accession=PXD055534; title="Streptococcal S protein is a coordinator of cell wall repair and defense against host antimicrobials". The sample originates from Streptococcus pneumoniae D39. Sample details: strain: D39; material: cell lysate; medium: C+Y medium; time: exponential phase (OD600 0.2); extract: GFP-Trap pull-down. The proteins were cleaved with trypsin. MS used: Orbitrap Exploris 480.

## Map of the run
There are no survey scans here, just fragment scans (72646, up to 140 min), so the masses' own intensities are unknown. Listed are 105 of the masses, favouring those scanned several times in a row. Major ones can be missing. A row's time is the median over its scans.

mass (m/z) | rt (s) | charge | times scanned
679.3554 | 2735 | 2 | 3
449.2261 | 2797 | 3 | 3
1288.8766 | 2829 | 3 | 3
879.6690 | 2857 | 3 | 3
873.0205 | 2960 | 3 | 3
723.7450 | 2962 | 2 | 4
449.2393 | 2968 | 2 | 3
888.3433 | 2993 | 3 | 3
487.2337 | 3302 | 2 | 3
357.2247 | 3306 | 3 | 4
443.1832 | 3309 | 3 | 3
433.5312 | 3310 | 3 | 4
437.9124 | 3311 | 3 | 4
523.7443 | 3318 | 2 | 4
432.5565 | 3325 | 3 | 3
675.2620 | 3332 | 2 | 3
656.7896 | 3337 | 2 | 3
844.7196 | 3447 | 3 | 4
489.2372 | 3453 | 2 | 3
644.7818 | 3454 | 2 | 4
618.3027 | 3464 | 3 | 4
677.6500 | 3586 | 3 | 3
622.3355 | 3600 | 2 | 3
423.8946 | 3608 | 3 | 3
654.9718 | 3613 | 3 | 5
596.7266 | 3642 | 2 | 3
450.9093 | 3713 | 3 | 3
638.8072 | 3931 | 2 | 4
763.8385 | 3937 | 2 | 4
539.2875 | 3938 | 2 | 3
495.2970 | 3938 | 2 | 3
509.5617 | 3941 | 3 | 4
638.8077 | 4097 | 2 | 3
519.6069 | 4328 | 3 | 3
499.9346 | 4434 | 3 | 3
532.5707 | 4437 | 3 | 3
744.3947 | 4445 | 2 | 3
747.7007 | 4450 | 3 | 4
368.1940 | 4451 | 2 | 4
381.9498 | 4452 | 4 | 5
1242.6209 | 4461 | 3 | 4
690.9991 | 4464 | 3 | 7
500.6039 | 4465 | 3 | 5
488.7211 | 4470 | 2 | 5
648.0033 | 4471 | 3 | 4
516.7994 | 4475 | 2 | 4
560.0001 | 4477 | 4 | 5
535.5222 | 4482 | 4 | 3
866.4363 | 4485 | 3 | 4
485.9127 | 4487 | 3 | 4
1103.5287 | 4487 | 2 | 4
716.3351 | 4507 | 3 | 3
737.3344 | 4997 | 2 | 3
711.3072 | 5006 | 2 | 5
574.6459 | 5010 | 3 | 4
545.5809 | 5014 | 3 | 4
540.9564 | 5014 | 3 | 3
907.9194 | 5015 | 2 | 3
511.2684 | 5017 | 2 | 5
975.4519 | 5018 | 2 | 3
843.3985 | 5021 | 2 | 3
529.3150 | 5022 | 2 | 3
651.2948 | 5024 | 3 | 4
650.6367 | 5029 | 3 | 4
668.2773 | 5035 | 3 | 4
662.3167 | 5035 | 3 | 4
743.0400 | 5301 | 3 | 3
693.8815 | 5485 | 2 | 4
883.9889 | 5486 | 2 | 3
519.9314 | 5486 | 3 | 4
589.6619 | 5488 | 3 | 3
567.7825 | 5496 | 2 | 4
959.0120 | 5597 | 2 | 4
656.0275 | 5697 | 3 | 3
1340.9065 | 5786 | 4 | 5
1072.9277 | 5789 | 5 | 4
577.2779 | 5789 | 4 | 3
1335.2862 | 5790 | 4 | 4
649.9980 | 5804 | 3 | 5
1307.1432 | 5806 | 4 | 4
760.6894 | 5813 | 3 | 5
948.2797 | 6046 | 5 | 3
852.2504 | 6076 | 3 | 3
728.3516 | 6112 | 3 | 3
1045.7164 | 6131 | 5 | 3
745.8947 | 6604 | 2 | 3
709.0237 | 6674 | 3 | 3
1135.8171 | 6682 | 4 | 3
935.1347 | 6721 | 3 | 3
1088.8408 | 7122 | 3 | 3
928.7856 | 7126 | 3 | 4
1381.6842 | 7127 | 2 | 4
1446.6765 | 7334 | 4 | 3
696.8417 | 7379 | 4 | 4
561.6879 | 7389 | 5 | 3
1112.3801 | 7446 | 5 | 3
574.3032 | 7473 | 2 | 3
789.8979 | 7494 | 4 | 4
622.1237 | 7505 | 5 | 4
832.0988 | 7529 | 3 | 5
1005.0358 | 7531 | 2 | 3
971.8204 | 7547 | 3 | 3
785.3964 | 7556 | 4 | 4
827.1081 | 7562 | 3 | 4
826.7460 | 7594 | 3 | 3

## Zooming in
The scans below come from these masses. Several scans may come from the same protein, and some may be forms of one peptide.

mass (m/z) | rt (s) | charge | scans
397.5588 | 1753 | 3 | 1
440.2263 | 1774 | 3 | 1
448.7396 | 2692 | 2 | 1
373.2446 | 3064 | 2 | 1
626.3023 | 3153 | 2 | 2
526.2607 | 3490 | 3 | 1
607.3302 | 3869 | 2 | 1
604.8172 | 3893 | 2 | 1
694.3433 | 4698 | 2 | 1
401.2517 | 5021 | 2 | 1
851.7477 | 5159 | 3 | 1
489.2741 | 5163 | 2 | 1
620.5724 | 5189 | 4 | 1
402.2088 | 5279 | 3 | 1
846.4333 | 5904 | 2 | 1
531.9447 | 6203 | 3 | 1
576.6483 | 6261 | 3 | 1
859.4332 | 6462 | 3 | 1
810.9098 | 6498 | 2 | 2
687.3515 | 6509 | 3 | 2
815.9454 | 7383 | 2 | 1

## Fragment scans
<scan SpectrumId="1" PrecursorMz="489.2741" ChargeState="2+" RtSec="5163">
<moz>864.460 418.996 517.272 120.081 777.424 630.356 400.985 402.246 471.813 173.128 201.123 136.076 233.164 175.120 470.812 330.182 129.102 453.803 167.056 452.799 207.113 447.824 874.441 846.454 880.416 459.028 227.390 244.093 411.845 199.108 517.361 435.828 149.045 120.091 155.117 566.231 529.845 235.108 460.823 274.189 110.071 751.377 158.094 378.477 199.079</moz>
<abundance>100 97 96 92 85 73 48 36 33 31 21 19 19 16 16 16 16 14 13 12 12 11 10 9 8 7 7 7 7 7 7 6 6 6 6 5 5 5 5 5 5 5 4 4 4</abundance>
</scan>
Peptide: LSFIDQVR (confidence 99%)
From: Nucleoid-associated bacterial family protein (SPD_0911, A0A0H2ZMU3)
Peak labels: {"120.08": "immonium F", "158.09": "y1-NH3", "173.13": "a2", "175.12": "y1", "201.12": "b2", "207.11": "SF-CO internal", "235.11": "SF internal", "244.09": "DQ internal", "274.19": "y2", "330.18": "b3-H2O", "402.25": "y3", "517.27": "y4", "630.36": "y5", "777.42": "y6", "846.45": "y7-H2O", "864.46": "y7"}

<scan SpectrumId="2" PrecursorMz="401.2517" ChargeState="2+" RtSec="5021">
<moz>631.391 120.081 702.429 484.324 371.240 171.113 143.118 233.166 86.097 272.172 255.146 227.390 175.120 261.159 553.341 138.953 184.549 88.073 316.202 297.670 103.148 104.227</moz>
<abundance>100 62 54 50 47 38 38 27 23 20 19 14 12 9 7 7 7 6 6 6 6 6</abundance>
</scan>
Peptide: VAFIVPR (confidence 99%)
From: Ribosomal RNA small subunit methyltransferase A (rsmA, Q04II4)
Peak labels: {"86.10": "immonium L/I", "120.08": "immonium F", "143.12": "a2", "171.11": "b2", "175.12": "y1", "233.17": "FI-CO internal", "255.15": "y2-NH3", "261.16": "FI internal", "272.17": "y2", "316.20": "y5++", "371.24": "y3", "484.32": "y4", "631.39": "y5", "702.43": "y6"}

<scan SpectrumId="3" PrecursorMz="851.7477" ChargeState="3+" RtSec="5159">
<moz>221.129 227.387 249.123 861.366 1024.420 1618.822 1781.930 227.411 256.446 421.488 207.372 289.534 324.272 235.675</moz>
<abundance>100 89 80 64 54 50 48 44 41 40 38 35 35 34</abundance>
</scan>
Peptide: TFLSDDQKPLGQVVYGNGNNEEK as its M+1 isotope (confidence 60%)
From: Lipid II isoglutaminyl synthase (glutamine-hydrolyzing) subunit GatD (gatD, Q8DNZ8), if the peptide is right
Peak labels: {"221.13": "a2", "249.12": "b2", "861.37": "y8", "1024.42": "y9"}

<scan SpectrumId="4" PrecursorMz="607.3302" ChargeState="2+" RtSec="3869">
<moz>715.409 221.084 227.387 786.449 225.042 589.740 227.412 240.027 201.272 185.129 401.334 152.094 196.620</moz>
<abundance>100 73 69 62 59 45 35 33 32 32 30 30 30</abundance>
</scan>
Peptide: ALDQAGLSPSVR (confidence 90%)
From: Ribosomal RNA small subunit methyltransferase A (rsmA, Q04II4)
Peak labels: {"185.13": "b2", "715.41": "y7", "786.45": "y8"}

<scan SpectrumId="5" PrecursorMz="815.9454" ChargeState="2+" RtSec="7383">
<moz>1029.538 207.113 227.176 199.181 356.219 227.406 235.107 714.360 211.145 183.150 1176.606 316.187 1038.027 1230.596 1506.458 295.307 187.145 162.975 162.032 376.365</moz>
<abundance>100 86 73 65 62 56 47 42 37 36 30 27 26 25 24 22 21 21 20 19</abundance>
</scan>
Peptide: LLEVFPSWQSKPSL (confidence 90%)
From: dITP/XTP pyrophosphatase (SP_1880, P64310)
Peak labels: {"199.18": "a2", "227.18": "b2", "316.19": "y3", "356.22": "b3", "714.36": "PSWQSK internal", "1029.54": "y9", "1176.61": "y10"}

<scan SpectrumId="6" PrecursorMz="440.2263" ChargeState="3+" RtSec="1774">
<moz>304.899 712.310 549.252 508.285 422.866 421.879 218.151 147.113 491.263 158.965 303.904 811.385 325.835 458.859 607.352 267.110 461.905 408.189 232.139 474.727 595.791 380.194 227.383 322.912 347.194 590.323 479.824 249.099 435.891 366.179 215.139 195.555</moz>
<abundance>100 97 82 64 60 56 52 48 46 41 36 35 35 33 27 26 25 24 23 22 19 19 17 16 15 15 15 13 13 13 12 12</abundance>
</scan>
Peptide: KIEHVYSDEAK (confidence 99%)
From: Nucleoid-associated bacterial family protein (SPD_0911, A0A0H2ZMU3)
Peak labels: {"147.11": "y1", "218.15": "y2", "249.10": "EH-H2O internal", "267.11": "EH internal", "347.19": "y3", "366.18": "EHV internal", "380.19": "IEH internal", "474.73": "y8++", "491.26": "b4-NH3", "508.29": "b4", "549.25": "y5", "595.79": "y10++", "607.35": "b5", "712.31": "y6", "811.39": "y7"}

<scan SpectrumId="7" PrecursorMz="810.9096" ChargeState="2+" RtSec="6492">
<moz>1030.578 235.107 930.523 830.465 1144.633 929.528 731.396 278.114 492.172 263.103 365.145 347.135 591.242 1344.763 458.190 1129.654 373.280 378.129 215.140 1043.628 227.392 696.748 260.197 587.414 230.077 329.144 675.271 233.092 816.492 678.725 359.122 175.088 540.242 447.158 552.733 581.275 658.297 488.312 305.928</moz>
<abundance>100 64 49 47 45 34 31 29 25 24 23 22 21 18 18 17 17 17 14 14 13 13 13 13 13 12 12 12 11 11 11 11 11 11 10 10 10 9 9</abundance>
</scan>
Peptide: DFDNVTVVNEDILK (confidence 99%)
From: Ribosomal RNA small subunit methyltransferase A (rsmA, Q04II4)
Peak labels: {"230.08": "DN internal", "235.11": "a2", "260.20": "y2", "263.10": "b2", "329.14": "DNV internal", "359.12": "NED internal", "373.28": "y3", "378.13": "b3", "458.19": "VNED internal", "488.31": "y4", "492.17": "b4", "591.24": "b5", "675.27": "b6-NH3", "731.40": "y6", "830.47": "y7", "929.53": "y8", "1030.58": "y9", "1129.65": "y10"}

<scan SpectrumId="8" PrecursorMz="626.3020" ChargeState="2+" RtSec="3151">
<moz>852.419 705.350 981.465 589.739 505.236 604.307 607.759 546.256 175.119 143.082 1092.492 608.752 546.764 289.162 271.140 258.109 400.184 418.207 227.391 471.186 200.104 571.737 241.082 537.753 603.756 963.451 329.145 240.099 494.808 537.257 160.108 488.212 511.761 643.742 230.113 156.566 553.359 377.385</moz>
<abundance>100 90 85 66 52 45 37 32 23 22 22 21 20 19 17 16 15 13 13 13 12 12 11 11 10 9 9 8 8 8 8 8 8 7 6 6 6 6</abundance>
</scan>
Peptide: AAQEFTVSENR (confidence 99%)
From: L-threonine dehydratase (ilvA, A0A0H2ZPH6)
Peak labels: {"143.08": "b2", "175.12": "y1", "200.10": "AQ internal", "230.11": "QE-CO internal", "240.10": "QE-H2O internal", "258.11": "QE internal", "271.14": "b3", "289.16": "y2", "329.15": "AQE internal", "400.18": "b4", "418.21": "y3", "488.21": "y4-NH3", "505.24": "y4", "546.26": "y9-H2O++", "604.31": "y5", "705.35": "y6", "852.42": "y7", "963.45": "b9", "981.47": "y8", "1092.49": "y9-NH3"}

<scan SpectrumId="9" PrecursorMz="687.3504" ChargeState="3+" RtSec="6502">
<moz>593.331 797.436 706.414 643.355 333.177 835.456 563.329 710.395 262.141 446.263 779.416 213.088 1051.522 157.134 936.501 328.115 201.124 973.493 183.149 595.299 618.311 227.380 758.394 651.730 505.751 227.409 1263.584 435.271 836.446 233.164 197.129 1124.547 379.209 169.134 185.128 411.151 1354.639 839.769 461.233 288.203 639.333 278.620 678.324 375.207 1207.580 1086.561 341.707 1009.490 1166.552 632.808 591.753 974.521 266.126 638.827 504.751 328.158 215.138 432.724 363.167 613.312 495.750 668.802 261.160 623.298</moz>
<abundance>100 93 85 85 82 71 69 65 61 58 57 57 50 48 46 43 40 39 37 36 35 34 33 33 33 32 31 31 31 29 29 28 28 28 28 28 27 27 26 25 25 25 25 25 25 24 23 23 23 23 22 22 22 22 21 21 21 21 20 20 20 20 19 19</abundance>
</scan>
Peptide: AIIHQFSPDDTELFLADK (confidence 99%)
From: Nucleoid-associated bacterial family protein (SPD_0911, A0A0H2ZMU3)
Peak labels: {"157.13": "a2", "185.13": "b2", "213.09": "PD internal", "233.16": "LF-CO internal", "261.16": "LF internal", "262.14": "y2", "266.13": "HQ internal", "328.12": "PDD internal", "333.18": "y3", "363.17": "QFS internal", "379.21": "IHQ internal", "435.27": "b4", "446.26": "y4", "563.33": "b5", "593.33": "y5", "623.30": "y11-H2O++", "668.80": "b12-H2O++", "706.41": "y6", "710.40": "b6", "779.42": "b7-H2O", "797.44": "b7", "835.46": "y7", "936.50": "y8", "1009.49": "b9", "1051.52": "y9", "1124.55": "b10", "1166.55": "y10", "1207.58": "b11-H2O", "1354.64": "b12"}

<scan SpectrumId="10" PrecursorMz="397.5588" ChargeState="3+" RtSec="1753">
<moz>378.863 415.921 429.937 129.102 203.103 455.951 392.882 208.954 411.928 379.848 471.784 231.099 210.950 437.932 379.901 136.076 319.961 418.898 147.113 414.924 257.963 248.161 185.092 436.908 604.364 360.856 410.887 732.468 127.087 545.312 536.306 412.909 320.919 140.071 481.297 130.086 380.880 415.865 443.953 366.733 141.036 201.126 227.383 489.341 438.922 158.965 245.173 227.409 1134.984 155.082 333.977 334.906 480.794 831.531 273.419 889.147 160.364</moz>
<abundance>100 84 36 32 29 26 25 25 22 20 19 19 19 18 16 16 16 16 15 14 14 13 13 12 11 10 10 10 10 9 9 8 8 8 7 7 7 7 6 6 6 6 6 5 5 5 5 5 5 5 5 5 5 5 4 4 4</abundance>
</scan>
Peptide: TEEVKDKLTK (confidence 99%)
From: Ribosomal RNA small subunit methyltransferase A (rsmA, Q04II4)
Peak labels: {"129.10": "y1-H2O", "130.09": "y1-NH3", "147.11": "y1", "203.10": "a2", "231.10": "b2", "245.17": "y4++", "248.16": "y2", "366.73": "y6++", "471.78": "y8-H2O++", "480.79": "y8++", "489.34": "y4", "536.31": "y9-H2O++", "545.31": "y9++", "604.36": "y5", "732.47": "y6", "831.53": "y7"}

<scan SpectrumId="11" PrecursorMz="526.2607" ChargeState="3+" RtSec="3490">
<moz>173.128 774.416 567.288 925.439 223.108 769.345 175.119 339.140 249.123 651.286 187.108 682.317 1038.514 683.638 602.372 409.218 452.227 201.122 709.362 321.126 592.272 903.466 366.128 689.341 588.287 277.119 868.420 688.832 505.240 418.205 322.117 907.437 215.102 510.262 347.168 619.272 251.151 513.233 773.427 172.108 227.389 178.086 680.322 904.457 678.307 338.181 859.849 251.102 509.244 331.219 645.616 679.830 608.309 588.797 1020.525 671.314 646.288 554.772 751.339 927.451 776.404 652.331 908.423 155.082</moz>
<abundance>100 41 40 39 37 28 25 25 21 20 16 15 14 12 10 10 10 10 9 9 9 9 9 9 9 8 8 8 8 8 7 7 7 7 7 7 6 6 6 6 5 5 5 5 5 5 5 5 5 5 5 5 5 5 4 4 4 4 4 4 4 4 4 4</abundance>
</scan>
Peptide: SISNHLGVSDGTAYR (confidence 99%)
From: CBS domain-containing protein (SPD_0969, A0A0H2ZR90)
Peak labels: {"173.13": "a2", "175.12": "y1", "187.11": "VS internal", "201.12": "b2", "251.15": "HL internal", "338.18": "y2", "339.14": "SNH internal", "409.22": "y3", "452.23": "ISNH internal", "510.26": "y4", "567.29": "y5", "588.29": "y11++", "652.33": "b6", "679.83": "y13-H2O++", "680.32": "y13-NH3++", "682.32": "y6", "688.83": "y13++", "709.36": "b7", "751.34": "y7-H2O", "769.35": "y7", "868.42": "y8", "907.44": "y9-H2O", "908.42": "y9-NH3", "925.44": "y9", "1020.53": "y10-H2O", "1038.51": "y10"}

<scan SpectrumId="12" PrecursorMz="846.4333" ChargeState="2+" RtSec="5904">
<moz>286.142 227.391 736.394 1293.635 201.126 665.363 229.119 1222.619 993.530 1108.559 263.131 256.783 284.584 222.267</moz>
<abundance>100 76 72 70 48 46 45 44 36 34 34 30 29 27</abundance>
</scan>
Peptide: DIGLANDGSIAGINYAK (confidence 99%)
From: Maltooligosaccharide ABC transporter solute-binding lipoprotein (malX, P59214)
Peak labels: {"201.13": "a2", "229.12": "b2", "286.14": "b3", "665.36": "y6", "736.39": "y7", "993.53": "y10", "1108.56": "y11", "1222.62": "y12", "1293.64": "y13"}

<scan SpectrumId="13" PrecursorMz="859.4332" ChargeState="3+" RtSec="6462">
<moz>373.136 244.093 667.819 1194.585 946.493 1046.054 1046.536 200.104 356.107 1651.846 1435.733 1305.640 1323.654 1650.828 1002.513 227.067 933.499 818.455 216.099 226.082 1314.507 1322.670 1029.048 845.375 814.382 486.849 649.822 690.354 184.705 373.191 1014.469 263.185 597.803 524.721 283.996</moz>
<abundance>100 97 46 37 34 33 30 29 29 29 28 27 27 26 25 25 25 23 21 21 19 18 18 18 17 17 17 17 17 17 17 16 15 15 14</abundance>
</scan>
Peptide: DQEIAQLQSQIQNFDTEKELAK (confidence 90%)
From: Serine/threonine-protein kinase MRCK beta (SPD_1072, A0A0H2ZNJ9)
Peak labels: {"200.10": "AQ internal", "216.10": "a2", "226.08": "b2-H2O", "227.07": "b2-NH3", "244.09": "b2", "356.11": "b3-NH3", "373.14": "b3", "597.80": "y10++", "818.46": "y7", "933.50": "y8", "946.49": "y16++", "1046.05": "y18++", "1194.59": "y10", "1305.64": "y11-NH3", "1322.67": "y11", "1435.73": "y12", "1650.83": "y14"}

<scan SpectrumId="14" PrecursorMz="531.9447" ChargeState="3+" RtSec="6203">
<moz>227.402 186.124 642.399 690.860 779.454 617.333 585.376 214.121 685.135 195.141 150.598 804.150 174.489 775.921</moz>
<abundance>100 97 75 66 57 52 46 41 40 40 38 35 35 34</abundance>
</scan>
Peptide: NVFGSYFHGPILSR (confidence 90%)
From: Lipid II isoglutaminyl synthase (glutamine-hydrolyzing) subunit GatD (gatD, Q8DNZ8)
Peak labels: {"186.12": "a2", "214.12": "b2", "585.38": "y5", "617.33": "y11++", "642.40": "y6", "690.86": "y12++", "779.45": "y7"}

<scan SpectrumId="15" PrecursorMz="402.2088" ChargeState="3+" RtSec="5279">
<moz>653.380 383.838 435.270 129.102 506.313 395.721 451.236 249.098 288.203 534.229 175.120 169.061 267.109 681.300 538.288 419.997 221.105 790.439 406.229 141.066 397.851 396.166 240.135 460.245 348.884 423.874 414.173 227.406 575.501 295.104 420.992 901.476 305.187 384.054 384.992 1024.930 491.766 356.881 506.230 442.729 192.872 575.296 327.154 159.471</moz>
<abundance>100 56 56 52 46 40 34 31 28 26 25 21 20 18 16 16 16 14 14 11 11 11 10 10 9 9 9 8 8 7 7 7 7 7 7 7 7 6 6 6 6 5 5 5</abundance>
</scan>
Peptide: EGVEHFAFLR (confidence 99%)
From: Nucleoid-associated bacterial family protein (SPD_0911, A0A0H2ZMU3)
Peak labels: {"169.06": "b2-H2O", "175.12": "y1", "249.10": "EH-H2O internal", "267.11": "EH internal", "288.20": "y2", "395.72": "y6++", "435.27": "y3", "451.24": "y7-H2O++", "460.25": "y7++", "506.31": "y4", "534.23": "b5-H2O", "538.29": "y9++", "653.38": "y5", "681.30": "b6-H2O", "790.44": "y6", "901.48": "y7-H2O"}

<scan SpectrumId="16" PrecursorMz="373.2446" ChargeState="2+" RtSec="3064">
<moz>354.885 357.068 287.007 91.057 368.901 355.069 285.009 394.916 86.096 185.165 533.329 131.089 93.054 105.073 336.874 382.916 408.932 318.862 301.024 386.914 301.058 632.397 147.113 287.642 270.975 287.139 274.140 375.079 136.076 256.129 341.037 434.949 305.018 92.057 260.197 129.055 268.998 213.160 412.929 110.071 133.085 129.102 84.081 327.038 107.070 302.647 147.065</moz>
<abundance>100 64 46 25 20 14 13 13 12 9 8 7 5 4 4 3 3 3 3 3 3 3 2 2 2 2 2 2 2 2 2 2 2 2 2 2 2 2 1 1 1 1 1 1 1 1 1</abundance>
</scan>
Peptide: LVTTALK (confidence 35%) or IVSISVK (confidence 5%)
More than one peptide fits the precursor and some of the fragments.
From: Lipid II isoglutaminyl synthase (glutamine-hydrolyzing) subunit GatD (gatD, Q8DNZ8), if the peptide is right
Peak labels (first sequence): {"84.08": "immonium K-NH3", "86.10": "immonium L/I", "129.10": "y1-H2O", "147.11": "y1", "185.17": "a2", "213.16": "b2", "260.20": "y2", "533.33": "y5", "632.40": "y6"}

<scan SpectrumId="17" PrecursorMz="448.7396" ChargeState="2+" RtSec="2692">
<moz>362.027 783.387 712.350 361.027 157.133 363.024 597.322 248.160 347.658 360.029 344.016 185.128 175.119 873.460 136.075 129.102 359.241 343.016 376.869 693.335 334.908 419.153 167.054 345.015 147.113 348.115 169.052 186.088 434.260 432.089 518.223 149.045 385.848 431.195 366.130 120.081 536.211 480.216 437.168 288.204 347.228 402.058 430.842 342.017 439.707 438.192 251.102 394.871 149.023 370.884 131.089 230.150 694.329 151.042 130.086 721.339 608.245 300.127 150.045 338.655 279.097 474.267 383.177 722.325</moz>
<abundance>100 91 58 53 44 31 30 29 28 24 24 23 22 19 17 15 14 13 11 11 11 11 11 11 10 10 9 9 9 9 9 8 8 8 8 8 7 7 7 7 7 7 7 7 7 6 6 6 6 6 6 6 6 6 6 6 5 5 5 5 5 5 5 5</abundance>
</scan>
Peptide: IADYSVTK (confidence 99%)
From: Ribosomal RNA small subunit methyltransferase A (rsmA, Q04II4)
Peak labels: {"129.10": "y1-H2O", "130.09": "y1-NH3", "136.08": "immonium Y", "147.11": "y1", "157.13": "a2", "185.13": "b2", "230.15": "y2-H2O", "248.16": "y2", "347.23": "y3", "366.13": "DYS internal", "434.26": "y4", "437.17": "ADYS internal", "597.32": "y5", "712.35": "y6", "783.39": "y7"}

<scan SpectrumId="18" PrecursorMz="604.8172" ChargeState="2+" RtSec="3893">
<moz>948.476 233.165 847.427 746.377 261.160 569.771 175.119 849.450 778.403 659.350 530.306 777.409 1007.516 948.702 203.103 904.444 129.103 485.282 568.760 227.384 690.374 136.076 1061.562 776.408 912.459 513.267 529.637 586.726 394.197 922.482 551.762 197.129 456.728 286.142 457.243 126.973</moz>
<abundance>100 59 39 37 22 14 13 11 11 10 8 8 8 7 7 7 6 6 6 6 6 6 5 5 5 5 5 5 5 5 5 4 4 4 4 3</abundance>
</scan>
Peptide: FLTTSENQLR (confidence 99%)
From: Serine/threonine-protein kinase MRCK beta (SPD_1072, A0A0H2ZNJ9)
Peak labels: {"175.12": "y1", "203.10": "TT internal", "233.17": "a2", "261.16": "b2", "530.31": "y4", "659.35": "y5", "746.38": "y6", "847.43": "y7", "948.48": "y8", "1061.56": "y9"}

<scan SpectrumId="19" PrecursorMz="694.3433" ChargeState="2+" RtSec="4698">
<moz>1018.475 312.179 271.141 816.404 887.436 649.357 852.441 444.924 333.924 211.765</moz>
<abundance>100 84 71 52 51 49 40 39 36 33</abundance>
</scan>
Peptide: AAQVMAFEIDHR (confidence 90%)
From: Ribosomal RNA small subunit methyltransferase A (rsmA, Q04II4)
Peak labels: {"271.14": "b3", "312.18": "y2", "816.40": "y6", "887.44": "y7", "1018.48": "y8"}

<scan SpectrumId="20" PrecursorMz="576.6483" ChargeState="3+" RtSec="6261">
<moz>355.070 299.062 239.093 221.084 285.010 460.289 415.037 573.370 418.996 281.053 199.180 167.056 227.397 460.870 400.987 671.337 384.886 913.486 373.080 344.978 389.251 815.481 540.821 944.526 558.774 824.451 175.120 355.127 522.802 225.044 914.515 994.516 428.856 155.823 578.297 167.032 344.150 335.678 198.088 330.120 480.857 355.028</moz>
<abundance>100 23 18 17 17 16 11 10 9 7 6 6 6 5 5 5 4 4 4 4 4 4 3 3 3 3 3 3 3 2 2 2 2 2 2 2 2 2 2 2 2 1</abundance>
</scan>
Peptide: DKEVQALENQLATLR (confidence 90%)
From: Serine/threonine-protein kinase MRCK beta (SPD_1072, A0A0H2ZNJ9)
Peak labels: {"175.12": "y1", "389.25": "y3", "460.29": "y4", "573.37": "y5", "671.34": "b6", "815.48": "y7", "944.53": "y8"}

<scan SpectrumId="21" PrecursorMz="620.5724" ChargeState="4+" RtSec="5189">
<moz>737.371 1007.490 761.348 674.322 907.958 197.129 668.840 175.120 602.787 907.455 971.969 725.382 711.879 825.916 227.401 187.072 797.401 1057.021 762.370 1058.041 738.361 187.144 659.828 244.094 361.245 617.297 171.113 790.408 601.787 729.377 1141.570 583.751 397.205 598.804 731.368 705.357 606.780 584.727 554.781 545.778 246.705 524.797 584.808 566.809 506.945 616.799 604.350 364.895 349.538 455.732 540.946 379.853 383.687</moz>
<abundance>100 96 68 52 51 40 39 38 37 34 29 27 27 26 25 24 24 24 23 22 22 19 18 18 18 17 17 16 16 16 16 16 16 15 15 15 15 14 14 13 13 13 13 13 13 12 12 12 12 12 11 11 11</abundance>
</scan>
Peptide: VGLPVAEYGHRLPSELSGGEQQR (confidence 99%)
From: Probable ergothioneine transport ATP-binding protein EgtUA (egtUA, A0A0H2ZLL3)
Peak labels: {"175.12": "y1", "244.09": "GGE internal", "397.21": "PVAE internal", "617.30": "y5", "674.32": "y6", "737.37": "y20+++", "761.35": "y7", "797.40": "y14++", "825.92": "y15++", "907.46": "y16++", "907.96": "y16++ 13C", "971.97": "y17++", "1007.49": "y18++", "1057.02": "y19++"}

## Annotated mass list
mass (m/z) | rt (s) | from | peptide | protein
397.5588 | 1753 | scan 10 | TEEVKDKLTK | rsmA
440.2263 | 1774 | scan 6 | KIEHVYSDEAK | Nucleoid-associated bacterial family protein (A0A0H2ZMU3)
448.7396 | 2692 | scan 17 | IADYSVTK | rsmA
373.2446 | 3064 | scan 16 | LVTTALK (only a guess) | gatD, if the peptide is right
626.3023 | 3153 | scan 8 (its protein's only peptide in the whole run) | AAQEFTVSENR | ilvA (rests on one peptide)
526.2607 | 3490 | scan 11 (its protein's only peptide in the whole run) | SISNHLGVSDGTAYR | CBS domain-containing protein (A0A0H2ZR90) (rests on one peptide)
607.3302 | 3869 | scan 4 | ALDQAGLSPSVR | rsmA
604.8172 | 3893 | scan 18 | FLTTSENQLR | Serine/threonine-protein kinase MRCK beta (A0A0H2ZNJ9)
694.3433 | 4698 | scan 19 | AAQVMAFEIDHR | rsmA
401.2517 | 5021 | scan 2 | VAFIVPR | rsmA
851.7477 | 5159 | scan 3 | TFLSDDQKPLGQVVYGNGNNEEK as its M+1 isotope (uncertain) | gatD, if the peptide is right
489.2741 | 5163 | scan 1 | LSFIDQVR | Nucleoid-associated bacterial family protein (A0A0H2ZMU3)
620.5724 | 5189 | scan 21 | VGLPVAEYGHRLPSELSGGEQQR | egtUA
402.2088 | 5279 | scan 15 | EGVEHFAFLR | Nucleoid-associated bacterial family protein (A0A0H2ZMU3)
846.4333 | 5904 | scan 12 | DIGLANDGSIAGINYAK | malX
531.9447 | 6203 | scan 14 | NVFGSYFHGPILSR | gatD
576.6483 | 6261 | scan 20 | DKEVQALENQLATLR | Serine/threonine-protein kinase MRCK beta (A0A0H2ZNJ9)
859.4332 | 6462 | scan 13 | DQEIAQLQSQIQNFDTEKELAK | Serine/threonine-protein kinase MRCK beta (A0A0H2ZNJ9)
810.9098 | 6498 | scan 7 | DFDNVTVVNEDILK | rsmA
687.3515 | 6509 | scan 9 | AIIHQFSPDDTELFLADK | Nucleoid-associated bacterial family protein (A0A0H2ZMU3)
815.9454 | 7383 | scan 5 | LLEVFPSWQSKPSL | SP_1880

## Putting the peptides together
- Scans 1, 6, 9 and 15: 4 peptides of Nucleoid-associated bacterial family protein (SPD_0911, A0A0H2ZMU3). These scans cover residues 19-36, 51-61, 113-122 and 258-265 of its 335 residues.
- Scans 2, 4, 7, 10, 17 and 19: 6 peptides of Ribosomal RNA small subunit methyltransferase A (rsmA, Q04II4). These scans cover residues 3-10, 68-79, 90-103, 184-190 and 248-269 of its 290 residues.
- Scans 13, 18 and 20: 3 peptides of Serine/threonine-protein kinase MRCK beta (SPD_1072, A0A0H2ZNJ9). These scans cover residues 63-84, 99-113 and 384-393 of its 424 residues.